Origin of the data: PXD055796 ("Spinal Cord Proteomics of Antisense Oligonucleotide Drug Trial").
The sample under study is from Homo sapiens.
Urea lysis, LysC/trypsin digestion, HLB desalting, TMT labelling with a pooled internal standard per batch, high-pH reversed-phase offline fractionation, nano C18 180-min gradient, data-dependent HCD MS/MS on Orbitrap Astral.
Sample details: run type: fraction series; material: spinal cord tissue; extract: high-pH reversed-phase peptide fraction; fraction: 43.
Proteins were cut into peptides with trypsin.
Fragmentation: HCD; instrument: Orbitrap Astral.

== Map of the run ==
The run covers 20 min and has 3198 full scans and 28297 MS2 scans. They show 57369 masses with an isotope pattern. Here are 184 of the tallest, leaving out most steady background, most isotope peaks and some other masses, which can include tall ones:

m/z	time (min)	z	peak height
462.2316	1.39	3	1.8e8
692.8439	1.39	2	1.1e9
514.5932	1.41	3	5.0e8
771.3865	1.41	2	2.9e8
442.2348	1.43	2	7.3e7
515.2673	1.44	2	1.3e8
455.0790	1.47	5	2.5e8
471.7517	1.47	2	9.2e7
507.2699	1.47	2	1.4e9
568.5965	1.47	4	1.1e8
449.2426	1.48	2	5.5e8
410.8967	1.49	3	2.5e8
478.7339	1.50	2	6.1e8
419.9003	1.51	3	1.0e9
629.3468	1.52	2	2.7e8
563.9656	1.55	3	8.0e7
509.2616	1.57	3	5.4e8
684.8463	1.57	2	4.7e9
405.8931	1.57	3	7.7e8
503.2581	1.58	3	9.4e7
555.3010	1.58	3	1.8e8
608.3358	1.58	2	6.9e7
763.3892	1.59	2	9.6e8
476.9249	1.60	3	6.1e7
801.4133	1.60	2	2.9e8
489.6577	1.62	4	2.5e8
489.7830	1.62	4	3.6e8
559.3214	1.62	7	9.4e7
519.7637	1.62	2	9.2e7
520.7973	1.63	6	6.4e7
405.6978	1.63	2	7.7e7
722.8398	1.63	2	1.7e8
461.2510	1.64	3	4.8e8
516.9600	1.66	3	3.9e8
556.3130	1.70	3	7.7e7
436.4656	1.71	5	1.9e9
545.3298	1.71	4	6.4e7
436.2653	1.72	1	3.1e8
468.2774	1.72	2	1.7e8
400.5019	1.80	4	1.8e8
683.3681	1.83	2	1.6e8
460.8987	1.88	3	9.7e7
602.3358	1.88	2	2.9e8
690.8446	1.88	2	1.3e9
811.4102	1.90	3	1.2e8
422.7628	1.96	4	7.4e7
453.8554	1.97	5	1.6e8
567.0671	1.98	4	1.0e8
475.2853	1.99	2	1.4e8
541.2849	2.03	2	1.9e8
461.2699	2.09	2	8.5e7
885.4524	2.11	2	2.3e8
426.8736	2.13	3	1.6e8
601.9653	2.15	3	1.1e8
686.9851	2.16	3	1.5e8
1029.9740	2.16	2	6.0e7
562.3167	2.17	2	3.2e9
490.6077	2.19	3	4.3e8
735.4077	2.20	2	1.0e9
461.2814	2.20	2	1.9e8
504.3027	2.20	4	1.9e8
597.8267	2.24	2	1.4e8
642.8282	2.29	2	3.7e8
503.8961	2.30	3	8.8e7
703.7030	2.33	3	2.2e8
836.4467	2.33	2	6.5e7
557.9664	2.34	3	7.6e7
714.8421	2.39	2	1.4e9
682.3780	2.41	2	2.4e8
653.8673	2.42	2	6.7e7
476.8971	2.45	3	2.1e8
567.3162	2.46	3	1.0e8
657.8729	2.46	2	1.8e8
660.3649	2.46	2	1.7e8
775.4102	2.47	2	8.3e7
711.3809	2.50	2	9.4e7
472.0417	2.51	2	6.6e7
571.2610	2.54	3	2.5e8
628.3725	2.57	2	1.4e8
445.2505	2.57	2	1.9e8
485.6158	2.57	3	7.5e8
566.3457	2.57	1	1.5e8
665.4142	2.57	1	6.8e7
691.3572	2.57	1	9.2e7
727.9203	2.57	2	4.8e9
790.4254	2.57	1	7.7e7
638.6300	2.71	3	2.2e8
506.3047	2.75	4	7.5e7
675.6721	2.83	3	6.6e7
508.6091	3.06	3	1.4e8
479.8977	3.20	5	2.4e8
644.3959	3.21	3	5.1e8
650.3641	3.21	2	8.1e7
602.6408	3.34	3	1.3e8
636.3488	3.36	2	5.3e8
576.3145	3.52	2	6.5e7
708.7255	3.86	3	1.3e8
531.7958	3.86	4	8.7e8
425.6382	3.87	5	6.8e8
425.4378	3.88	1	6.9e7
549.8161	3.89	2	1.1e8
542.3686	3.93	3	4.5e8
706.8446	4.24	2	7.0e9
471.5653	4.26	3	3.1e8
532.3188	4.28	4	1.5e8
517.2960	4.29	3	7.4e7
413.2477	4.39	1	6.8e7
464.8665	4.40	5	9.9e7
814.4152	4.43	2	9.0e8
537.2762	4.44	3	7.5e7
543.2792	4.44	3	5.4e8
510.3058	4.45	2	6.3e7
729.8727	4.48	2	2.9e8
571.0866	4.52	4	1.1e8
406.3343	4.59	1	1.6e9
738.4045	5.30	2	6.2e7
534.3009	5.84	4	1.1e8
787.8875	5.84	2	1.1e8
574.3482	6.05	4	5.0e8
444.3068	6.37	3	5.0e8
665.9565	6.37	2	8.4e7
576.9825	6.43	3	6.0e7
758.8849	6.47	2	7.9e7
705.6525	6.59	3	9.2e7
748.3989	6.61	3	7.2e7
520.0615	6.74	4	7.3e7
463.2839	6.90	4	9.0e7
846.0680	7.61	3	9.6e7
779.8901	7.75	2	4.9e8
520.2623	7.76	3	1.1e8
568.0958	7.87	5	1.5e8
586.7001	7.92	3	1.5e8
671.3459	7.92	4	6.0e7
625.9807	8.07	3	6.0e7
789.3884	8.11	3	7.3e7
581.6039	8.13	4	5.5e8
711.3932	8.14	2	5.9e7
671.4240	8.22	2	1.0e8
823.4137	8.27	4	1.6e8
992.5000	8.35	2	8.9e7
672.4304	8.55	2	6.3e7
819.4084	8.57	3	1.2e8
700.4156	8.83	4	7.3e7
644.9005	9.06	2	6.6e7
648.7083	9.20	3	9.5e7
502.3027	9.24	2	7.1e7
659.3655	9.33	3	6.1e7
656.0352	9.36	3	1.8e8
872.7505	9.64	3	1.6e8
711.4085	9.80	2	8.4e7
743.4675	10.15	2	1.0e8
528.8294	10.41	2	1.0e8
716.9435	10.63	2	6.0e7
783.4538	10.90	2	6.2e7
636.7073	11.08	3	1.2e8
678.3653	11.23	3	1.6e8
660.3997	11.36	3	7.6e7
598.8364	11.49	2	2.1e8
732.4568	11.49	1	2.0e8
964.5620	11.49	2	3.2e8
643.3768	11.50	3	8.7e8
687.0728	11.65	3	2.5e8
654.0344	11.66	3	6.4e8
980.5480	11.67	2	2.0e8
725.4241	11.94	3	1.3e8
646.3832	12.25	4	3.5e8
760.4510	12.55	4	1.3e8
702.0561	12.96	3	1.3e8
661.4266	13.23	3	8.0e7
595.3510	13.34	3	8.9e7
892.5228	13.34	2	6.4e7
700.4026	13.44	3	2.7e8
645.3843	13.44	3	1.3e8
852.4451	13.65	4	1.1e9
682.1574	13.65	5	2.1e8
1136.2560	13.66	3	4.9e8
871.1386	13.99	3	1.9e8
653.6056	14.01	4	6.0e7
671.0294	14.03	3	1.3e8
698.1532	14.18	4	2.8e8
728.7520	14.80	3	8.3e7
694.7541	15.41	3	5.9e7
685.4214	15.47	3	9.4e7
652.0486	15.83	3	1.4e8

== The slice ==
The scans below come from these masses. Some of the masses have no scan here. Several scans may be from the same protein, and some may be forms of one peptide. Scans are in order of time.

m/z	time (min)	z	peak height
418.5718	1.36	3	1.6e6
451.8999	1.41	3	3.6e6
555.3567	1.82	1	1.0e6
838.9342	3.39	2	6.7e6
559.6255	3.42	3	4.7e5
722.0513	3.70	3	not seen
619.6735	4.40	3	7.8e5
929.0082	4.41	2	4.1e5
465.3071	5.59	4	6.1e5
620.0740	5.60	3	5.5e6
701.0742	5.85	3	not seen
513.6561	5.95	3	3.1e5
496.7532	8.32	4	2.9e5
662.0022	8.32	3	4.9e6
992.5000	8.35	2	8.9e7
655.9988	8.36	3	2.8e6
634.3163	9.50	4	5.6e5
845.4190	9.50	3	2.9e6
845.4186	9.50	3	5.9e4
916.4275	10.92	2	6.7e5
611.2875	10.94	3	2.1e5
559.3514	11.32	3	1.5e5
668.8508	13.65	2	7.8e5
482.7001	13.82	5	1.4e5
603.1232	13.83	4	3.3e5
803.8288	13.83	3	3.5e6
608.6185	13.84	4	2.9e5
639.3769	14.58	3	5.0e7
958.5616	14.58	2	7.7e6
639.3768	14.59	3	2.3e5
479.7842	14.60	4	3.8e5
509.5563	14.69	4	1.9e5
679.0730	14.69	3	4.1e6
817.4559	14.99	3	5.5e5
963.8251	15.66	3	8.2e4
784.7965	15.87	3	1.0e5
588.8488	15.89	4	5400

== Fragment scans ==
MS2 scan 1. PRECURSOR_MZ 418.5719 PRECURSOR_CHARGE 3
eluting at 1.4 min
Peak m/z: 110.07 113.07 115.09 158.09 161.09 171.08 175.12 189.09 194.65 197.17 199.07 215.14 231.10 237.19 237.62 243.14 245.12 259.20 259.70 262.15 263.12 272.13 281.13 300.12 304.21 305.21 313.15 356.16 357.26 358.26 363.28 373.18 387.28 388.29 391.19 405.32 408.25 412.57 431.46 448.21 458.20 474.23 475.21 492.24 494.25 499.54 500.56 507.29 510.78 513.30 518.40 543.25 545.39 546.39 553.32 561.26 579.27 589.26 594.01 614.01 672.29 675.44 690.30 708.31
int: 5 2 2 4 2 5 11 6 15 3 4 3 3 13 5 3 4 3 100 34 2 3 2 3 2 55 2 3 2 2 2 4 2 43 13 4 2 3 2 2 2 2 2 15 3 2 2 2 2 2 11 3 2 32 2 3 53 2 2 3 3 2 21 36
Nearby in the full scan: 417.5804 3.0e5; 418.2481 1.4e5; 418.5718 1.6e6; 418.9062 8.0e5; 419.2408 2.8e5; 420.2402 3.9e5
Peak annotations: 158.09 y_1-NH3 | 161.09 int ST-CO | 171.08 int ST-H2O | 175.12 y_1 | 189.09 int ST | 231.10 int TE | 237.62 y_4-H2O++ | 243.14 int LE | 245.12 y_2-NH3 | 262.15 y_2 | 281.13 y_5-H2O++ | 305.21 intact tag | 373.18 y_3-H2O | 391.19 y_3 | 405.32 a_1 | 412.57 precursor-H2O+++ | 474.23 y_4-H2O | 475.21 y_4-NH3 | 492.24 y_4 | 518.40 a_2 | 546.39 b_2 | 561.26 y_5-H2O | 579.27 y_5 | 675.44 b_3 | 690.30 y_6-H2O | 708.31 y_6
Call: K(tmtpro)LESTESR, very likely, 95%
Protein: Prelamin-A/C (LMNA, P02545)

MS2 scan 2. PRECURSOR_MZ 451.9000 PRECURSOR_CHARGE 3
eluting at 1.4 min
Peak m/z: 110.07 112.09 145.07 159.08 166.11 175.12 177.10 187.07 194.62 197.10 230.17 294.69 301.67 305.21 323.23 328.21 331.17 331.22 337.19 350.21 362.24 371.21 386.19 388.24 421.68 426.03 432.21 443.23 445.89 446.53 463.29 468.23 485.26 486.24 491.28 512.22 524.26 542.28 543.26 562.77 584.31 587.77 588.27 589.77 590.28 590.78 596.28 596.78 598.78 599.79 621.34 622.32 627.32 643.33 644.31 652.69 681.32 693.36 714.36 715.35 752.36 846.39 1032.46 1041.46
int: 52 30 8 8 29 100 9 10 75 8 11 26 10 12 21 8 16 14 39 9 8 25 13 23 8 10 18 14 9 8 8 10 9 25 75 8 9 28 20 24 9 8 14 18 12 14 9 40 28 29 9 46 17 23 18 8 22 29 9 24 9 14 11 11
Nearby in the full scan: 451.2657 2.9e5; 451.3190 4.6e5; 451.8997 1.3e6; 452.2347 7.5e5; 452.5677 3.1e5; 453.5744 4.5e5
Peak annotations: 112.09 R-NH3 immonium | 166.11 y_2++ | 175.12 y_1 | 301.67 y_5++ | 305.21 intact tag | 331.22 y_2 | 337.19 y_6++ | 445.89 precursor-H2O+++ | 485.26 y_4-H2O | 486.24 y_4-NH3 | 681.32 b_3 | 752.36 b_4
Call: (tmtpro)-C(cam)TDAVGDRR, very likely, 90%
Protein: Complement component C9 (C9, P02748)

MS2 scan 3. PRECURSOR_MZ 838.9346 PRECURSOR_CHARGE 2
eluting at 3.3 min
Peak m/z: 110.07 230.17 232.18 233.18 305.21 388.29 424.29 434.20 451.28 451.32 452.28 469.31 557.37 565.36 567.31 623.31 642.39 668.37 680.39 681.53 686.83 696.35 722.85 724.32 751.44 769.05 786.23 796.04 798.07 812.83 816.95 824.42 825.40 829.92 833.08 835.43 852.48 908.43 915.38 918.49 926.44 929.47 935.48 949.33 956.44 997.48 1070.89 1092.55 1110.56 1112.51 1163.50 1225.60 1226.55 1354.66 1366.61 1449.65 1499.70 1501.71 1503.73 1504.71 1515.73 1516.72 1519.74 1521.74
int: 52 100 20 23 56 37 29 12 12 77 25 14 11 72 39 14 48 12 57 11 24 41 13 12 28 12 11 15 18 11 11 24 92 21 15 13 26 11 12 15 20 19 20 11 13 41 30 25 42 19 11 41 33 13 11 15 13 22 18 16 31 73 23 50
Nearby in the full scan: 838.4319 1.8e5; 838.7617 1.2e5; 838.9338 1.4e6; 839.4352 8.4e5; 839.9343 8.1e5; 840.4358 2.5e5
Peak annotations: 305.21 intact tag | 424.29 a_1 | 451.32 y_1 | 452.28 b_1 | 565.36 y_2 | 567.31 b_2 | 668.37 a_3 | 680.39 y_3 | 696.35 b_3 | 751.44 y_4 | 825.40 b_4 | 829.92 precursor-H2O++ | 835.43 y_5-NH3 | 852.48 y_5 | 908.43 b_5-H2O | 926.44 b_5 | 997.48 b_6 | 1092.55 y_7-H2O | 1110.56 y_7 | 1112.51 b_7 | 1225.60 y_8 | 1226.55 b_8
Call: (tmtpro)-FDEETAN(deam)NK(tmtpro), near certain, 99%
Protein: Tropomodulin-2 (TMOD2, Q9NZR1)

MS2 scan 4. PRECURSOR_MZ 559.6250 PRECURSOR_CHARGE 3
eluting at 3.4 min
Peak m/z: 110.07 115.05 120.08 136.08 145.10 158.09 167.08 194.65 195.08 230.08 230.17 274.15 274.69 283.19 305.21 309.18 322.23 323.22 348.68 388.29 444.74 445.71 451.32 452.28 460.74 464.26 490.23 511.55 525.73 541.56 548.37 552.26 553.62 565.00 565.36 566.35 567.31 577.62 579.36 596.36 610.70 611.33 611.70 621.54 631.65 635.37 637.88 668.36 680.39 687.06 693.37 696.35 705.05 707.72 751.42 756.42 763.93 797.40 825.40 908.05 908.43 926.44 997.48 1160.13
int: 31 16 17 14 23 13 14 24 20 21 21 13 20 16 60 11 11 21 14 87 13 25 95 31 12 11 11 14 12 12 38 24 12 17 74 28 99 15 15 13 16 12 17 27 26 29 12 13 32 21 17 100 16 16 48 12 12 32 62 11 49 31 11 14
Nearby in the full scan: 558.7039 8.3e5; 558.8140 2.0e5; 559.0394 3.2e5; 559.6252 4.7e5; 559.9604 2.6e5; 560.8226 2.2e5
Same neutral mass as scan 3, in a different charge state and at about the same time. Recurring here: scan 3's b_3, b_4, b_5, b_6, y_1, y_2, y_3 and y_4.
Peak annotations: 120.08 F immonium | 230.08 int N(deam)N | 305.21 intact tag | 451.32 y_1 | 452.28 b_1 | 553.62 precursor-H2O+++ | 565.36 y_2 | 567.31 b_2 | 668.36 a_3 | 680.39 y_3 | 696.35 b_3 | 751.42 y_4 | 797.40 a_4 | 825.40 b_4 | 908.43 b_5-H2O | 926.44 b_5 | 997.48 b_6
Call: (tmtpro)-FDEETAN(deam)NK(tmtpro), toss-up, 60%; or (tmtpro)-FDEETANN(deam)K(tmtpro), toss-up, 40%
Protein: Tropomodulin-2 (TMOD2, Q9NZR1)

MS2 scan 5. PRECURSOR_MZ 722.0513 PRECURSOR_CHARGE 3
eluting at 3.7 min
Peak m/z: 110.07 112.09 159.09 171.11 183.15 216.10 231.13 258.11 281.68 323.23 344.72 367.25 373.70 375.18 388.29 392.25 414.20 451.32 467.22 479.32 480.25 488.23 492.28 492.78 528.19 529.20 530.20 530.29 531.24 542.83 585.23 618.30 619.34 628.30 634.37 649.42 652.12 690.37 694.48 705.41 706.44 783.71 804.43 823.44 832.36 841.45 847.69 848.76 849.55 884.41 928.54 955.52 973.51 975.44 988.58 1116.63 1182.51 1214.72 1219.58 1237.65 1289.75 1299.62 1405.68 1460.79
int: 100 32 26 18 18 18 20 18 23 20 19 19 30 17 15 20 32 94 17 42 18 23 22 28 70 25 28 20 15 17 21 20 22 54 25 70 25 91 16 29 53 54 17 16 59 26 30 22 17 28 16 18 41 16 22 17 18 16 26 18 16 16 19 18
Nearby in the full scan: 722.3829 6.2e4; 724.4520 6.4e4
Peak annotations: 344.72 y_4-H2O++ | 451.32 y_1 | 619.34 b_4 | 649.42 y_3 | 690.37 b_5 | 706.44 y_4
Call: (tmtpro)-GEAGAPGEEDIQGPTK(tmtpro), very likely, 90%
Protein: Secretogranin-1 (CHGB, P05060)

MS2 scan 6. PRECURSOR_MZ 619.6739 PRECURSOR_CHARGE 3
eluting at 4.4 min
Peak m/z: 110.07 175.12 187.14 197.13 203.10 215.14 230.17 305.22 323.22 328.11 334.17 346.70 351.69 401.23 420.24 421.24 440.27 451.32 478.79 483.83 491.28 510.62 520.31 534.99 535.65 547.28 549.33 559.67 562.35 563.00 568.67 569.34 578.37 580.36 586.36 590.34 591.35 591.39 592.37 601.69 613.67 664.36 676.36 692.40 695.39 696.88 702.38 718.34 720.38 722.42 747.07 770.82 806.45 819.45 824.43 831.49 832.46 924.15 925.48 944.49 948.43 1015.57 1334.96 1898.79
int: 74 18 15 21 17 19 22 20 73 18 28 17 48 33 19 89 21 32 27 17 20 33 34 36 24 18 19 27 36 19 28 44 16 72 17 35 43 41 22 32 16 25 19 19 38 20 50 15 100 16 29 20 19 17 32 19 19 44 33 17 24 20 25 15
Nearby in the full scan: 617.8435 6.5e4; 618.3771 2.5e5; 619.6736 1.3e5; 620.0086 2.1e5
Peak annotations: 451.32 y_1 | 491.28 b_2 | 562.35 y_2-H2O | 580.36 y_2 | 591.35 a_3 | 613.67 precursor-H2O+++ | 695.39 y_3 | 702.38 b_4-H2O | 720.38 b_4 | 819.45 b_5 | 824.43 y_4 | 925.48 y_5 | 1015.57 b_7-H2O
Call: (tmtpro)-ADQTVLTEDEK(tmtpro), near certain, 98%
Protein: Secretogranin-1 (CHGB, P05060)

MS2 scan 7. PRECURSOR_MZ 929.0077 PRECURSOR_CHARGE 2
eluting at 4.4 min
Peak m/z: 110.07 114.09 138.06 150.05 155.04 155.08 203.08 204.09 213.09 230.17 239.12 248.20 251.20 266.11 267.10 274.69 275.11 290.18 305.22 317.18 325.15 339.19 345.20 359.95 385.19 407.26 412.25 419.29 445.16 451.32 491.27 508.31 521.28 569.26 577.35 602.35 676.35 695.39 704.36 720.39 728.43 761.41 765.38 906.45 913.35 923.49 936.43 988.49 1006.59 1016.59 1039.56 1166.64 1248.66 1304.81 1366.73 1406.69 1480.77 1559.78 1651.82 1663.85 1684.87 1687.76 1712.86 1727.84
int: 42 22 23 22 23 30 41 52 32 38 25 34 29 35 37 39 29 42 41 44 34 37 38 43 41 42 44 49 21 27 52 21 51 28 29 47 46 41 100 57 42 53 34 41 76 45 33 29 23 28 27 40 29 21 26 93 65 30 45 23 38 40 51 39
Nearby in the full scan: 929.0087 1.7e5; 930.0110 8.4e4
The same neutral mass as scan 6, in a different charge state and at about the same time. Recurring here: that scan's b_2, b_4, y_1 and y_3.
Peak annotations: 305.22 intact tag | 451.32 y_1 | 491.27 b_2 | 695.39 y_3 | 720.39 b_4 | 1366.73 y_9 | 1406.69 b_10
Call: (tmtpro)-ADQTVLTEDEK(tmtpro), very likely, 90%
Protein: Secretogranin-1 (CHGB, P05060)

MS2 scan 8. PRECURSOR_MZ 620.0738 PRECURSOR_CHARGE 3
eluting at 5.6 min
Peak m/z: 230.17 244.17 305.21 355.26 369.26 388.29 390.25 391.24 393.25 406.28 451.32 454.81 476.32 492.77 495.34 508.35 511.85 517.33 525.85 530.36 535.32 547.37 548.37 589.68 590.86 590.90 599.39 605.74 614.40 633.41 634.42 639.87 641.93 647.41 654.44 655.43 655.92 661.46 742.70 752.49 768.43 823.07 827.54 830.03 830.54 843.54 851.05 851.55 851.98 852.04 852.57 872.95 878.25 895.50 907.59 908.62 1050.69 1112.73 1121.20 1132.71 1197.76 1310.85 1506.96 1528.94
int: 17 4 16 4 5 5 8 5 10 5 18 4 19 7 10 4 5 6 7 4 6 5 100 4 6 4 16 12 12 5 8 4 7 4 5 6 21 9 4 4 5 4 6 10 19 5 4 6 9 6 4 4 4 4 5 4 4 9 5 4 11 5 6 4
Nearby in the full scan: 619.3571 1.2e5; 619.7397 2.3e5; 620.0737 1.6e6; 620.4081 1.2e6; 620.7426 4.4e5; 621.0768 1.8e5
Peak annotations: 305.21 intact tag | 369.26 b_1++ | 451.32 y_1 | 476.32 b_3++ | 517.33 b_4-NH3++ | 525.85 b_4++ | 530.36 y_2-H2O | 548.37 y_2 | 590.86 b_5-NH3++ | 599.39 b_5++ | 614.40 precursor-NH3+++ | 647.41 b_6-NH3++ | 655.92 b_6++ | 661.46 y_3 | 907.59 y_5 | 1050.69 b_4 | 1197.76 b_5 | 1310.85 b_6
Call: (tmtpro)-K(tmtpro)GR(cit)VFIPK(tmtpro), very likely, 85%; or another sequence or form, long shot, 15%
Protein: Tropomodulin-2 (TMOD2, Q9NZR1)

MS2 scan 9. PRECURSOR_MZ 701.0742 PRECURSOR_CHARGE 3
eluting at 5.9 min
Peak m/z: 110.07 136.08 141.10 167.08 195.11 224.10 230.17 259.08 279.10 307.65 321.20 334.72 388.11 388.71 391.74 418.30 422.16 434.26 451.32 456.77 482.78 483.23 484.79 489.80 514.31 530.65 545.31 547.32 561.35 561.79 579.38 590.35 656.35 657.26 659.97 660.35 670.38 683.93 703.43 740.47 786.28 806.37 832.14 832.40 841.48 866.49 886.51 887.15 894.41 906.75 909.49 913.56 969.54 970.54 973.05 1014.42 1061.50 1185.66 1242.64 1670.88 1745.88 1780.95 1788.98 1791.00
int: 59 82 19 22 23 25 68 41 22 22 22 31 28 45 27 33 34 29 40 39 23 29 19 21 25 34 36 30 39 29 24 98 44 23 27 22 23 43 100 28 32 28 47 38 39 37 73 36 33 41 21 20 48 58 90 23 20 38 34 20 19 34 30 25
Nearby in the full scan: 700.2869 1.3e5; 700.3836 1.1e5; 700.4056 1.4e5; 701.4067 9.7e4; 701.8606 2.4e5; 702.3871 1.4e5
Peak annotations: nothing assigned
Call: no reliable match

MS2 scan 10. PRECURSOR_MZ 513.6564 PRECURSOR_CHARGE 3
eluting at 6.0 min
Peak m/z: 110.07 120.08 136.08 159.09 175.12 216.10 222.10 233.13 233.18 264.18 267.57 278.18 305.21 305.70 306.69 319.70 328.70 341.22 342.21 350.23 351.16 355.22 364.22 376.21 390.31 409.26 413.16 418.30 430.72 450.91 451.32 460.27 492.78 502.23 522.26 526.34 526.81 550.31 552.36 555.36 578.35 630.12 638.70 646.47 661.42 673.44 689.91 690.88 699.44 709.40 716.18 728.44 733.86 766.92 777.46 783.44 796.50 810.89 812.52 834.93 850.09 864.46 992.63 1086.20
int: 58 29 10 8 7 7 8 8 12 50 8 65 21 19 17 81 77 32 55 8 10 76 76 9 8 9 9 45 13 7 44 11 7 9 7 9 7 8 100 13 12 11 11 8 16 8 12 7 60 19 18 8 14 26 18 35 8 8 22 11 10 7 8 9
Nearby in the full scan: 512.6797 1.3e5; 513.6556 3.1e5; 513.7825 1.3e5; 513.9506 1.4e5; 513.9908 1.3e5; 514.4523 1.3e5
Peak annotations: 110.07 H immonium | 120.08 F immonium | 278.18 b_2++ | 305.21 intact tag | 319.70 b_3-H2O++ | 328.70 b_3++ | 341.22 y_3-H2O++ | 355.22 b_4-H2O++ | 364.22 b_4++ | 390.31 a_1 | 418.30 b_1 | 451.32 y_1 | 552.36 y_2 | 555.36 b_2 | 699.44 y_3 | 812.52 y_4
Call: (tmtpro)-LHTALFTK(tmtpro), near certain, 99%
Protein: Phosphatidylinositol 3,4,5-trisphosphate-dependent Rac exchanger 1 protein (PREX1, Q8TCU6)

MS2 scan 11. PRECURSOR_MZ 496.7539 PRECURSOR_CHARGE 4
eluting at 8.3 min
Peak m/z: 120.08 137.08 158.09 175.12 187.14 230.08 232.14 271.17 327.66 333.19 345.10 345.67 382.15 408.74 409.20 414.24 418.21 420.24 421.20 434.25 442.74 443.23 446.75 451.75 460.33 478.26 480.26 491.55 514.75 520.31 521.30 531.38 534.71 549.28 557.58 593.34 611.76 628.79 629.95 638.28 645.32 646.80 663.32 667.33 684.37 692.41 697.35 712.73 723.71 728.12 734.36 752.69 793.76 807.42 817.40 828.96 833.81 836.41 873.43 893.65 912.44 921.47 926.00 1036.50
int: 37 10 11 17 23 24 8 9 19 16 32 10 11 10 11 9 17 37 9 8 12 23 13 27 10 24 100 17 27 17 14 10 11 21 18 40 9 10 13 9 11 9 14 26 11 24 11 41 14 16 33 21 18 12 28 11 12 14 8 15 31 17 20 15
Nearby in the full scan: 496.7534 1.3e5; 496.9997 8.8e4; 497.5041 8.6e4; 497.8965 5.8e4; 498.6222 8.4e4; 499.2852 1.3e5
Peak annotations: 120.08 F immonium | 158.09 y_1-NH3 | 175.12 y_1 | 230.08 int DGG | 232.14 y_2 | 333.19 y_3 | 345.10 int DGGD | 420.24 b_1 | 480.26 y_4 | 521.30 a_2 | 549.28 b_2 | 593.34 y_5 | 645.32 b_3-H2O | 663.32 b_3 | 692.41 y_6 | 734.36 b_4 | 817.40 b_5-H2O | 921.47 y_9 | 1036.50 y_10
Call: (tmtpro)-DENATLDGGDVLFTGR, near certain, 99%
Protein: N(G),N(G)-dimethylarginine dimethylaminohydrolase 1 (DDAH1, O94760)

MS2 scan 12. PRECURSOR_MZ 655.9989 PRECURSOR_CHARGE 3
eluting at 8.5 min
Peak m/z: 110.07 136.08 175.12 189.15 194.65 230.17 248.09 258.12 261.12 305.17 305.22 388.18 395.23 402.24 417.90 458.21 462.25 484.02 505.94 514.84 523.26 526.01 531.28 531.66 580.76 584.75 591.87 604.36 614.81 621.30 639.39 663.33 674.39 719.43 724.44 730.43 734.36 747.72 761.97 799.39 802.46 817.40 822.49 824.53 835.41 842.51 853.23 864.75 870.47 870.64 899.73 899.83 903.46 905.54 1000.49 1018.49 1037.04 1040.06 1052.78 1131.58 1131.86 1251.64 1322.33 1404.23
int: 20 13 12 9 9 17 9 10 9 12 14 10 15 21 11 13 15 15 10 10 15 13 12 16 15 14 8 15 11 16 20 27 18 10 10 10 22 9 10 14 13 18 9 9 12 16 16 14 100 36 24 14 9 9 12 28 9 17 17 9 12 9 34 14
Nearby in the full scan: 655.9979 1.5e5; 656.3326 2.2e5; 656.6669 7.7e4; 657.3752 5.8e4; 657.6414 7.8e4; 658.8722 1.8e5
Compared with scan 11, the neutral mass is about 18.01 Da lighter. Recurring here: scan 11's b_3, b_4 and y_1. Moved by the same mass: scan 11's y_4 to 462.25, y_6 to 674.39, y_9 to 903.46, y_10 to 1018.49.
Peak annotations: 175.12 y_1 | 305.22 intact tag | 462.25 y_4 | 531.28 b_2-H2O | 663.33 b_3 | 674.39 y_6 | 734.36 b_4 | 817.40 b_5-H2O | 835.41 b_5 | 903.46 y_9 | 1000.49 y_10-H2O | 1018.49 y_10 | 1131.58 y_11
Call: (tmtpro)-DENATLDGGDVLFT(-h2o)GR, very likely, 85%; or another sequence or form, long shot, 15%
Protein: N(G),N(G)-dimethylarginine dimethylaminohydrolase 1 (DDAH1, O94760)

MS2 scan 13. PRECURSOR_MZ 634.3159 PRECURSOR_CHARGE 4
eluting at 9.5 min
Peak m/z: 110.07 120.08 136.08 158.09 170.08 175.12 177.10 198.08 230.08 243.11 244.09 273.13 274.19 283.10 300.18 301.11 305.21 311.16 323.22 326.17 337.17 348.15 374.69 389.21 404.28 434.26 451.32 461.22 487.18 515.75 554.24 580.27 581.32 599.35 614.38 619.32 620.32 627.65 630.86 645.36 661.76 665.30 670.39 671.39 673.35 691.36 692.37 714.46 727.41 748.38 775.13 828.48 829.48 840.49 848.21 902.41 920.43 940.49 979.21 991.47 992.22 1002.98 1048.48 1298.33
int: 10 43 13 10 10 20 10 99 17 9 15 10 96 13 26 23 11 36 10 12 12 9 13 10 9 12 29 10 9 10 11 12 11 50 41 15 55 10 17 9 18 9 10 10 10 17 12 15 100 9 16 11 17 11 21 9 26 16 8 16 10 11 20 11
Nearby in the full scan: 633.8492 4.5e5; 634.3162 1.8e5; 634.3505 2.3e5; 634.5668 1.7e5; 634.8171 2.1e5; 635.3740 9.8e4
Peak annotations: 120.08 F immonium | 158.09 y_1-NH3 | 175.12 y_1 | 230.08 int GGD | 243.11 int GQG | 244.09 int GDA | 274.19 y_2 | 300.18 y_5++ | 301.11 int AGGD | 305.21 intact tag | 326.17 int PLD | 348.15 int FEA | 389.21 y_3 | 434.26 b_1 | 599.35 y_5 | 620.32 b_3 | 670.39 y_6 | 673.35 b_4-H2O | 691.36 b_4 | 727.41 y_7 | 748.38 b_5 | 840.49 y_8 | 902.41 b_7-H2O | 920.43 b_7 | 991.47 b_8 | 1048.48 b_9
Call: (tmtpro)-EGEAGGDAGQGGGFEALGAPLDVR, near certain, 99%
Protein: Kelch repeat and BTB domain-containing protein 11 (KBTBD11, O94819)

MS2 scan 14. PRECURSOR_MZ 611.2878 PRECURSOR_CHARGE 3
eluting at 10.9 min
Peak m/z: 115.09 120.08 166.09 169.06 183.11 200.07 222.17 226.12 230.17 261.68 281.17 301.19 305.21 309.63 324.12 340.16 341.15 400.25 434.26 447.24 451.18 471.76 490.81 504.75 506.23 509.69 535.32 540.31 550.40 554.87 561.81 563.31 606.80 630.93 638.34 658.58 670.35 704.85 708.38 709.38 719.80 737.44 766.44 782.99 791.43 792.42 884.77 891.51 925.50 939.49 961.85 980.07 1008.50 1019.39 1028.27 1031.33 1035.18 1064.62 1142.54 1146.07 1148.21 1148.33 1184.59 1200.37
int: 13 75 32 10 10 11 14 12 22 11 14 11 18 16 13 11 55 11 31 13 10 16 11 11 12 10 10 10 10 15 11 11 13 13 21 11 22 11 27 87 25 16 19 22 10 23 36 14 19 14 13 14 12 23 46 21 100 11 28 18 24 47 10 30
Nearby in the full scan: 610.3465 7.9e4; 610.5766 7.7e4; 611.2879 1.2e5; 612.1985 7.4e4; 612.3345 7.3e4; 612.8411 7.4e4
Peak annotations: 120.08 F immonium | 166.09 y_1 | 305.21 intact tag | 340.16 int NPQ | 341.15 int PQD | 434.26 b_1 | 506.23 y_4 | 563.31 b_2-H2O | 638.34 b_3 | 709.38 b_4 | 792.42 b_5-H2O | 939.49 b_6
Call: (tmtpro)-EFGATEC(cam)INPQDF, near certain, 99%
Protein: Alcohol dehydrogenase class-3 (ADH5, P11766)

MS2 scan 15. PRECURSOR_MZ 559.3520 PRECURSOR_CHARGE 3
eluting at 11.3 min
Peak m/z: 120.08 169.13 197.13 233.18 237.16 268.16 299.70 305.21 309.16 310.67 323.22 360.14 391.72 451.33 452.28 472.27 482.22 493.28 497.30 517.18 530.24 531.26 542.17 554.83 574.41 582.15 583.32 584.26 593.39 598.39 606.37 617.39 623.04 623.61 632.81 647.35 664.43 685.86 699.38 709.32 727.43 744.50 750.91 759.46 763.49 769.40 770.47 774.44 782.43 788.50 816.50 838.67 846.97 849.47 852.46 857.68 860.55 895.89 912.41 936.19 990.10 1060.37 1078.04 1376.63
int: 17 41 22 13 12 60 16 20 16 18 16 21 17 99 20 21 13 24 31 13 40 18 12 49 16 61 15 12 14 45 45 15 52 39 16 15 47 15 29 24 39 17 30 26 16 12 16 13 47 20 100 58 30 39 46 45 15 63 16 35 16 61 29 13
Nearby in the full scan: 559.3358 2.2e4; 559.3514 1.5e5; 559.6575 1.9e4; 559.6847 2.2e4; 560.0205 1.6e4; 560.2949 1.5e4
Peak annotations: 305.21 intact tag | 451.33 y_1 | 493.28 b_2 | 593.39 y_3 | 606.37 b_3 | 664.43 y_4 | 763.49 y_5 | 788.50 a_5 | 816.50 b_5 | 860.55 y_6
Call: (tmtpro)-GMLPIPVAAAK(tmtpro), near certain, 99%
Protein: Calcium uptake protein 3, mitochondrial (MICU3, Q86XE3)

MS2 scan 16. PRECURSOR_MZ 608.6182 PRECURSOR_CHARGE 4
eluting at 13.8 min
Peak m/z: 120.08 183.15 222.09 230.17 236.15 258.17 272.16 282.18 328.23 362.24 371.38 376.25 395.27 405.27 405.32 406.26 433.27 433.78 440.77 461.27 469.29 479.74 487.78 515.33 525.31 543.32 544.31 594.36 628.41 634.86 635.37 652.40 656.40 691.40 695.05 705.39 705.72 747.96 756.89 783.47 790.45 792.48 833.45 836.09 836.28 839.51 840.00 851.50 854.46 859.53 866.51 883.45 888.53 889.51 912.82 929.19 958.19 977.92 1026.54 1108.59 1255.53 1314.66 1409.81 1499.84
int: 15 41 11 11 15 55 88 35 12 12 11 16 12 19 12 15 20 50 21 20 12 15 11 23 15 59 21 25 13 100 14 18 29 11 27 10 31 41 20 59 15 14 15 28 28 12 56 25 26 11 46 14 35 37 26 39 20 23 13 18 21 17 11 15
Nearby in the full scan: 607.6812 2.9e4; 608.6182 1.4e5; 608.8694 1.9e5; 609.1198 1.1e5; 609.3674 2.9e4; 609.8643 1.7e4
Peak annotations: 272.16 b_2++ | 282.18 int PLA | 395.27 int LPLA | 406.26 b_1 | 433.78 b_5++ | 469.29 b_6++ | 515.33 a_2 | 525.31 b_2-H2O | 543.32 b_2 | 628.41 a_3 | 634.86 y_8++ | 656.40 b_3 | 691.40 y_9++ | 747.96 y_10++ | 783.47 y_11++ | 840.00 y_12++ | 888.53 y_13++
Call: (tmtpro)-THLPLALLPQTLLDQK(tmtpro) plus a sodium ion in place of a proton (+21.982 Da), site not determined, very likely, 90%
Protein: Sulfotransferase 1A1 (SULT1A1, P50225) (or a close relative)

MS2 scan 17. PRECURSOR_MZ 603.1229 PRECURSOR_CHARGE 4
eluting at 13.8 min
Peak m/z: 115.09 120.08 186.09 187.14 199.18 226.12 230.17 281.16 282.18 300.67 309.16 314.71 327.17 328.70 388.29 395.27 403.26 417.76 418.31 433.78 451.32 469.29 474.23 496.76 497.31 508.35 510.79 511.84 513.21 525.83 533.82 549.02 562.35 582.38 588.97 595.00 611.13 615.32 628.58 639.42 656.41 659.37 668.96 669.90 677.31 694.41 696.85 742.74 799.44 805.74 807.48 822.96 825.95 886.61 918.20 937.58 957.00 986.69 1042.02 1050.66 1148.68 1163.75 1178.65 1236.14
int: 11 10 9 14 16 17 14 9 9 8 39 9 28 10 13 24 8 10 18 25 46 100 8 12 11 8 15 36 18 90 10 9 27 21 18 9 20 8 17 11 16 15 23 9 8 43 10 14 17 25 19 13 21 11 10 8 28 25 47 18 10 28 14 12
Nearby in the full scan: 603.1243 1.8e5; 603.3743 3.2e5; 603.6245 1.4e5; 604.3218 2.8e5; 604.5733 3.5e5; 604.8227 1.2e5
Relative to scan 16, the neutral mass is about 21.98 Da lighter. Shared peaks include scan 16's b_3, b_5++ and b_6++.
Peak annotations: 282.18 int PLA | 309.16 int PQT-H2O | 327.17 int PQT | 328.70 b_3++ | 395.27 int LPLA | 433.78 b_5++ | 451.32 y_1 | 469.29 b_6++ | 508.35 int PLALL | 525.83 b_7++ | 562.35 y_2-NH3 | 582.38 b_8++ | 656.41 b_3 | 694.41 y_3 | 807.48 y_4 | 937.58 b_6 | 1050.66 b_7 | 1163.75 b_8
Call: (tmtpro)-THLPLALLPQTLLDQK(tmtpro), near certain, 99%
Protein: Sulfotransferase 1A1 (SULT1A1, P50225) (or a close relative)

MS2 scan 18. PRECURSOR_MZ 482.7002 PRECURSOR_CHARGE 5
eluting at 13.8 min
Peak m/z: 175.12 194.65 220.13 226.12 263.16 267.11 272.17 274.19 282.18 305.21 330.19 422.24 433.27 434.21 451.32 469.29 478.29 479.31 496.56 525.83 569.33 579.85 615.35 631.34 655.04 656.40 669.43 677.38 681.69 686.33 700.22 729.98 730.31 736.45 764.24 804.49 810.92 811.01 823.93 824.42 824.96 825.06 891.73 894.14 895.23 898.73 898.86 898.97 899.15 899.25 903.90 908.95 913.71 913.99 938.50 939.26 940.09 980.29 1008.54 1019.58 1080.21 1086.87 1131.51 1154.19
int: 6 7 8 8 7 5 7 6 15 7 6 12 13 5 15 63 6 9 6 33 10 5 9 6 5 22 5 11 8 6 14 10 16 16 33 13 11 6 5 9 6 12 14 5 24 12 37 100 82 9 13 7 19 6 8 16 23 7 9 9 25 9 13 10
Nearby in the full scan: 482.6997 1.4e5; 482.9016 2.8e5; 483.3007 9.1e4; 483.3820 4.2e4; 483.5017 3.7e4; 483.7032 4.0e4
Same neutral mass as scan 17, at another charge and at about the same time. Shared peaks include scan 17's b_3, b_6++, b_7++ and y_1.
Peak annotations: 263.16 b_2-H2O++ | 272.17 b_2++ | 305.21 intact tag | 451.32 y_1 | 469.29 b_6++ | 525.83 b_7++ | 615.35 y_8-NH3++ | 656.40 b_3 | 677.38 y_3-NH3 | 736.45 b_11-H2O++
Call: (tmtpro)-THLPLALLPQTLLDQK(tmtpro), very likely, 90%
Protein: Sulfotransferase 1A1 (SULT1A1, P50225) (or a close relative)

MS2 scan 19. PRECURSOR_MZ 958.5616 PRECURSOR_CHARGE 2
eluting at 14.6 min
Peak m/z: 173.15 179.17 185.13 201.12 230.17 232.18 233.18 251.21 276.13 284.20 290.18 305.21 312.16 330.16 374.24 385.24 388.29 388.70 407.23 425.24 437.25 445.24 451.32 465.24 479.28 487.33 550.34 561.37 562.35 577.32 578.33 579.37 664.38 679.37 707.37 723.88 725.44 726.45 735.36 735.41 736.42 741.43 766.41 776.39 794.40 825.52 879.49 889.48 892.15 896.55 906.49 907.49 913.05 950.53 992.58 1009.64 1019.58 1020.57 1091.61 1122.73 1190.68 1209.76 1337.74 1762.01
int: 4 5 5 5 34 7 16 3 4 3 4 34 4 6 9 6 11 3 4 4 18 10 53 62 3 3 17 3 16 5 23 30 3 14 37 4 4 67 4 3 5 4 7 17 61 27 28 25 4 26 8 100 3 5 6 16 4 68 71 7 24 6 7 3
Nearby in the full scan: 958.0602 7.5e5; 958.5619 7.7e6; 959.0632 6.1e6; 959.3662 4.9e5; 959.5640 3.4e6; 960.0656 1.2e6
Peak annotations: 185.13 int IA | 201.12 int SL | 276.13 int FQ | 284.20 int IAV | 305.21 intact tag | 312.16 int IES-H2O | 330.16 int IES | 385.24 int SLIA | 437.25 a_1 | 451.32 y_1 | 465.24 b_1 | 550.34 a_2 | 561.37 y_2-H2O | 562.35 y_2-NH3 | 578.33 b_2 | 579.37 y_2 | 679.37 a_3 | 707.37 b_3 | 726.45 y_3 | 766.41 a_4 | 776.39 b_4-H2O | 794.40 b_4 | 825.52 y_4 | 879.49 a_5 | 889.48 b_5-H2O | 896.55 y_5 | 907.49 b_5 | 992.58 a_6 | 1009.64 y_6 | 1020.57 b_6 | 1091.61 b_7 | 1190.68 b_8 | 1209.76 y_8 | 1337.74 b_9
Call: (tmtpro)-C(cam)IESLIAVFQK(tmtpro), near certain, 99%
Protein: Protein S100-A11 (S100A11, P31949)

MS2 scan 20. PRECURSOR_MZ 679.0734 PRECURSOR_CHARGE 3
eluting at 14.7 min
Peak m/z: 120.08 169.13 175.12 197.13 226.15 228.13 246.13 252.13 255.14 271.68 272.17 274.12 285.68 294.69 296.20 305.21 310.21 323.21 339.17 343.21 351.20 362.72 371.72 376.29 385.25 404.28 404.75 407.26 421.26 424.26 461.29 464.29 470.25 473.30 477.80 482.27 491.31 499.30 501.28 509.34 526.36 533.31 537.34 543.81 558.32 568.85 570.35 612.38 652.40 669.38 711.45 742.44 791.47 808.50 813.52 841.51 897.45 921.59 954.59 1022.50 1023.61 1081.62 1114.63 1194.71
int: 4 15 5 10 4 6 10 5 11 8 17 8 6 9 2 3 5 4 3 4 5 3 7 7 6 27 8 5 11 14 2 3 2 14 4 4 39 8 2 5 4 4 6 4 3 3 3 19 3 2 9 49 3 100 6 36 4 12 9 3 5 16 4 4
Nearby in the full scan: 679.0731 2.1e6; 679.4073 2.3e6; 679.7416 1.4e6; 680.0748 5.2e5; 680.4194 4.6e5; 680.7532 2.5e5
Peak annotations: 169.13 int PV-CO | 175.12 y_1 | 197.13 int PV | 228.13 int LN | 246.13 int LC(cam)-CO | 252.13 int PPG | 255.14 y_2-NH3 | 272.17 y_2 | 274.12 int LC(cam) | 305.21 intact tag | 310.21 int LPV | 339.17 int SPPG | 351.20 int PPGV | 376.29 a_1 | 385.25 y_3 | 404.28 b_1 | 404.75 y_7++ | 424.26 int PVLN | 461.29 y_8++ | 464.29 int PPGVL | 473.30 b_2-H2O | 482.27 y_4-NH3 | 491.31 b_2 | 499.30 y_4 | 537.34 int PVLNI | 570.35 b_3-H2O | 612.38 y_5 | 711.45 y_6 | 742.44 b_5 | 791.47 y_7-NH3 | 808.50 y_7 | 813.52 a_6 | 841.51 b_6 | 921.59 y_8 | 954.59 b_7 | 1081.62 y_9 | 1114.63 b_8 | 1194.71 y_10
Call: (tmtpro)-VSPPGVLC(cam)LPVLNIPR, near certain, 99%
Protein: Protein prune homolog 2 (PRUNE2, Q8WUY3)

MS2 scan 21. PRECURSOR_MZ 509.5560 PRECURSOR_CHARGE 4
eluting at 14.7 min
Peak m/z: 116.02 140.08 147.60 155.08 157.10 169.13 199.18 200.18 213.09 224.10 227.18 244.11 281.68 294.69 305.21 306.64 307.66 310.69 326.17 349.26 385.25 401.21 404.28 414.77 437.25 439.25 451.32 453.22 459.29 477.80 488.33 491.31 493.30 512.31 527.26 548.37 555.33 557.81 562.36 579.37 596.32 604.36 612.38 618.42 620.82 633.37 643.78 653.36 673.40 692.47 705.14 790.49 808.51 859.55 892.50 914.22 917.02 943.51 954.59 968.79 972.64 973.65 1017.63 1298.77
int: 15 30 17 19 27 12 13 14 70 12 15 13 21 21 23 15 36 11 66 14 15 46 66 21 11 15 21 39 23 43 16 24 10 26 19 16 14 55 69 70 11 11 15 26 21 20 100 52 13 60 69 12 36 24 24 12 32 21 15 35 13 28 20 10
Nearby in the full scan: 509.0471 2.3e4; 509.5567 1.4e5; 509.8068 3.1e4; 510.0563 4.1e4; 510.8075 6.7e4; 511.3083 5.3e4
The same neutral mass as scan 20, at another charge and at about the same time. The peaks in common include that scan's b_1, b_2, b_7, y_3 and y_5.
Peak annotations: 305.21 intact tag | 385.25 y_3 | 404.28 b_1 | 491.31 b_2 | 612.38 y_5 | 954.59 b_7
Call: (tmtpro)-VSPPGVLC(cam)LPVLNIPR, very likely, 90%
Protein: Protein prune homolog 2 (PRUNE2, Q8WUY3)

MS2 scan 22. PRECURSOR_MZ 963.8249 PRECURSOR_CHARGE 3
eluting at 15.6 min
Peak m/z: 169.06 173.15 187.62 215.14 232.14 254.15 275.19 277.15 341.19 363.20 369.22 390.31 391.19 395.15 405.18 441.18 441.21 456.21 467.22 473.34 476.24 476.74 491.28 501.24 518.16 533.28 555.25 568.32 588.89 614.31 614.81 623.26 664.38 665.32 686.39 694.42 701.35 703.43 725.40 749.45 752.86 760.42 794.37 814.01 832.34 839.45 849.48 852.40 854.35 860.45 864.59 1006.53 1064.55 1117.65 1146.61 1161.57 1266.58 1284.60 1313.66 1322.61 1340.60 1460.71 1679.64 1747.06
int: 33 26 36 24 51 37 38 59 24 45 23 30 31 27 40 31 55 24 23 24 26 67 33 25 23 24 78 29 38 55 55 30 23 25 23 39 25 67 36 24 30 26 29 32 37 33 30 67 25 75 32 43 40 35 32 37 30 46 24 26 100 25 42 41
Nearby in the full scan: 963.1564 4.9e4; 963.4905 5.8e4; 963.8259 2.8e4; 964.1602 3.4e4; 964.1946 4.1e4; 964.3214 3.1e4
Peak annotations: 232.14 y_2 | 501.24 y_5 | 555.25 y_6-NH3 | 839.45 y_9 | 852.40 b_5 | 1064.55 b_7
Call: (tmtpro)-GC(cam)GLC(cam)VLYNYLFVAGGVAPAGPDGR picked at isotope +2, toss-up, 60%; or another sequence or form, toss-up, 40%
Protein: Kelch repeat and BTB domain-containing protein 11 (KBTBD11, O94819), if the peptide is right

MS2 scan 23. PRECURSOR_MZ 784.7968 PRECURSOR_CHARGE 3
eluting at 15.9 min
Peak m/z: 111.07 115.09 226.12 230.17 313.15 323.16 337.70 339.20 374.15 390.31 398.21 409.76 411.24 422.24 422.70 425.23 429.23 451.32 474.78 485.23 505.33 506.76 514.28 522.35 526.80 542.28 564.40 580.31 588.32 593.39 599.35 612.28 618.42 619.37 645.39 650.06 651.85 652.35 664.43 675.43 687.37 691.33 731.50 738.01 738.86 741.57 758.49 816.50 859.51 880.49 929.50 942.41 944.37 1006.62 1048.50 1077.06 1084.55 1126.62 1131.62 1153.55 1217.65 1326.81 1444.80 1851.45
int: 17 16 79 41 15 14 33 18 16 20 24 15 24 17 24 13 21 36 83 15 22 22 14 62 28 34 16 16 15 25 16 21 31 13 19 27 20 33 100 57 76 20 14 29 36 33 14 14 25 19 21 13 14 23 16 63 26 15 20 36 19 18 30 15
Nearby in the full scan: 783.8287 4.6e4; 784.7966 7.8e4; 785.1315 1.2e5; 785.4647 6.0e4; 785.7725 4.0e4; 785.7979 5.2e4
Peak annotations: 451.32 y_1 | 505.33 b_2 | 522.35 y_2 | 593.39 y_3 | 618.42 b_3 | 664.43 y_4 | 675.43 b_4
Call: (tmtpro)-SLLGWSDGGITALIAAAK(tmtpro), very likely, 90%
Protein: Serine hydrolase BPHL (BPHL, Q86WA6)

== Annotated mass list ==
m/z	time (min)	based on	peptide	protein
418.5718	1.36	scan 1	K(tmtpro)LESTESR	LMNA
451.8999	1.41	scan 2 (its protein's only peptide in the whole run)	(tmtpro)-C(cam)TDAVGDRR	C9 (rests on one peptide)
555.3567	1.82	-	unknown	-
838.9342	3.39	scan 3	(tmtpro)-FDEETAN(deam)NK(tmtpro)	TMOD2
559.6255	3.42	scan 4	(tmtpro)-FDEETAN(deam)NK(tmtpro) (site uncertain)	TMOD2
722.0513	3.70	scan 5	(tmtpro)-GEAGAPGEEDIQGPTK(tmtpro)	CHGB
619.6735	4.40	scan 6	(tmtpro)-ADQTVLTEDEK(tmtpro)	CHGB
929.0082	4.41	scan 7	(tmtpro)-ADQTVLTEDEK(tmtpro)	CHGB
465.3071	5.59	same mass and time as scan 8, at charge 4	(tmtpro)-K(tmtpro)GR(cit)VFIPK(tmtpro)	TMOD2
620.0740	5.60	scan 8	(tmtpro)-K(tmtpro)GR(cit)VFIPK(tmtpro)	TMOD2
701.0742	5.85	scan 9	unknown	-
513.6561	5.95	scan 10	(tmtpro)-LHTALFTK(tmtpro)	PREX1
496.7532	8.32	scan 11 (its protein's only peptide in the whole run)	(tmtpro)-DENATLDGGDVLFTGR	DDAH1 (rests on one peptide)
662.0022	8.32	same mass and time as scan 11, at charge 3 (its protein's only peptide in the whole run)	(tmtpro)-DENATLDGGDVLFTGR	DDAH1 (rests on one peptide)
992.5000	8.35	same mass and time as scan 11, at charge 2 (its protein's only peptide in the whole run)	(tmtpro)-DENATLDGGDVLFTGR	DDAH1 (rests on one peptide)
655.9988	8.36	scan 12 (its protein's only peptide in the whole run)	(tmtpro)-DENATLDGGDVLFT(-h2o)GR	DDAH1 (rests on one peptide)
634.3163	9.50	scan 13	(tmtpro)-EGEAGGDAGQGGGFEALGAPLDVR	KBTBD11
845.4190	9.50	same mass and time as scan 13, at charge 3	(tmtpro)-EGEAGGDAGQGGGFEALGAPLDVR	KBTBD11
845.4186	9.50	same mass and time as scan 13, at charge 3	(tmtpro)-EGEAGGDAGQGGGFEALGAPLDVR	KBTBD11
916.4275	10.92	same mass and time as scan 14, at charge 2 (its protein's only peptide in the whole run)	(tmtpro)-EFGATEC(cam)INPQDF	ADH5 (rests on one peptide)
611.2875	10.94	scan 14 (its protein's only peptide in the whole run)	(tmtpro)-EFGATEC(cam)INPQDF	ADH5 (rests on one peptide)
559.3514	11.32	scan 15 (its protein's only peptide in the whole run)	(tmtpro)-GMLPIPVAAAK(tmtpro)	MICU3 (rests on one peptide)
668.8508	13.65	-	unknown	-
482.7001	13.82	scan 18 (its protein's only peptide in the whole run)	(tmtpro)-THLPLALLPQTLLDQK(tmtpro)	SULT1A1 (or a close relative) (rests on one peptide)
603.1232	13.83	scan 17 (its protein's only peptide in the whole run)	(tmtpro)-THLPLALLPQTLLDQK(tmtpro)	SULT1A1 (or a close relative) (rests on one peptide)
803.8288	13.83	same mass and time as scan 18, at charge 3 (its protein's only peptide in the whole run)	(tmtpro)-THLPLALLPQTLLDQK(tmtpro)	SULT1A1 (or a close relative) (rests on one peptide)
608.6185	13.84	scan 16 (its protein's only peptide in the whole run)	(tmtpro)-THLPLALLPQTLLDQK(tmtpro), carrying a sodium ion in place of a proton (+21.982 Da) at an undetermined site	SULT1A1 (or a close relative) (rests on one peptide)
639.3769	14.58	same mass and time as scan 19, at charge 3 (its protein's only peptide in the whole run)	(tmtpro)-C(cam)IESLIAVFQK(tmtpro)	S100A11 (rests on one peptide)
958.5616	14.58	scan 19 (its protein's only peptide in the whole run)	(tmtpro)-C(cam)IESLIAVFQK(tmtpro)	S100A11 (rests on one peptide)
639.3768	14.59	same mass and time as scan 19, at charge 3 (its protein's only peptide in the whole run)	(tmtpro)-C(cam)IESLIAVFQK(tmtpro)	S100A11 (rests on one peptide)
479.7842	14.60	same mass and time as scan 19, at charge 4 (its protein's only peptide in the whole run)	(tmtpro)-C(cam)IESLIAVFQK(tmtpro)	S100A11 (rests on one peptide)
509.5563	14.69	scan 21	(tmtpro)-VSPPGVLC(cam)LPVLNIPR	PRUNE2
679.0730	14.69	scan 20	(tmtpro)-VSPPGVLC(cam)LPVLNIPR	PRUNE2
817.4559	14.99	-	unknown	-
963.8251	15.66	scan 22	(tmtpro)-GC(cam)GLC(cam)VLYNYLFVAGGVAPAGPDGR picked at isotope +2 (uncertain)	KBTBD11, if the peptide is right
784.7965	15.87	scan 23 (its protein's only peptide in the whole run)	(tmtpro)-SLLGWSDGGITALIAAAK(tmtpro)	BPHL (rests on one peptide)
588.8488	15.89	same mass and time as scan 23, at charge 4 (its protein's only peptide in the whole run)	(tmtpro)-SLLGWSDGGITALIAAAK(tmtpro)	BPHL (rests on one peptide)

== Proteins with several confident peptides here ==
- Scans 3, 4 and 8: 2 peptides of Tropomodulin-2 (TMOD2, Q9NZR1). These scans cover residues 94-101 and 149-157 of its 351 residues.
- Scans 5, 6 and 7: 2 peptides of Secretogranin-1 (CHGB, P05060). These scans cover residues 102-117 and 643-653 of its 677 residues.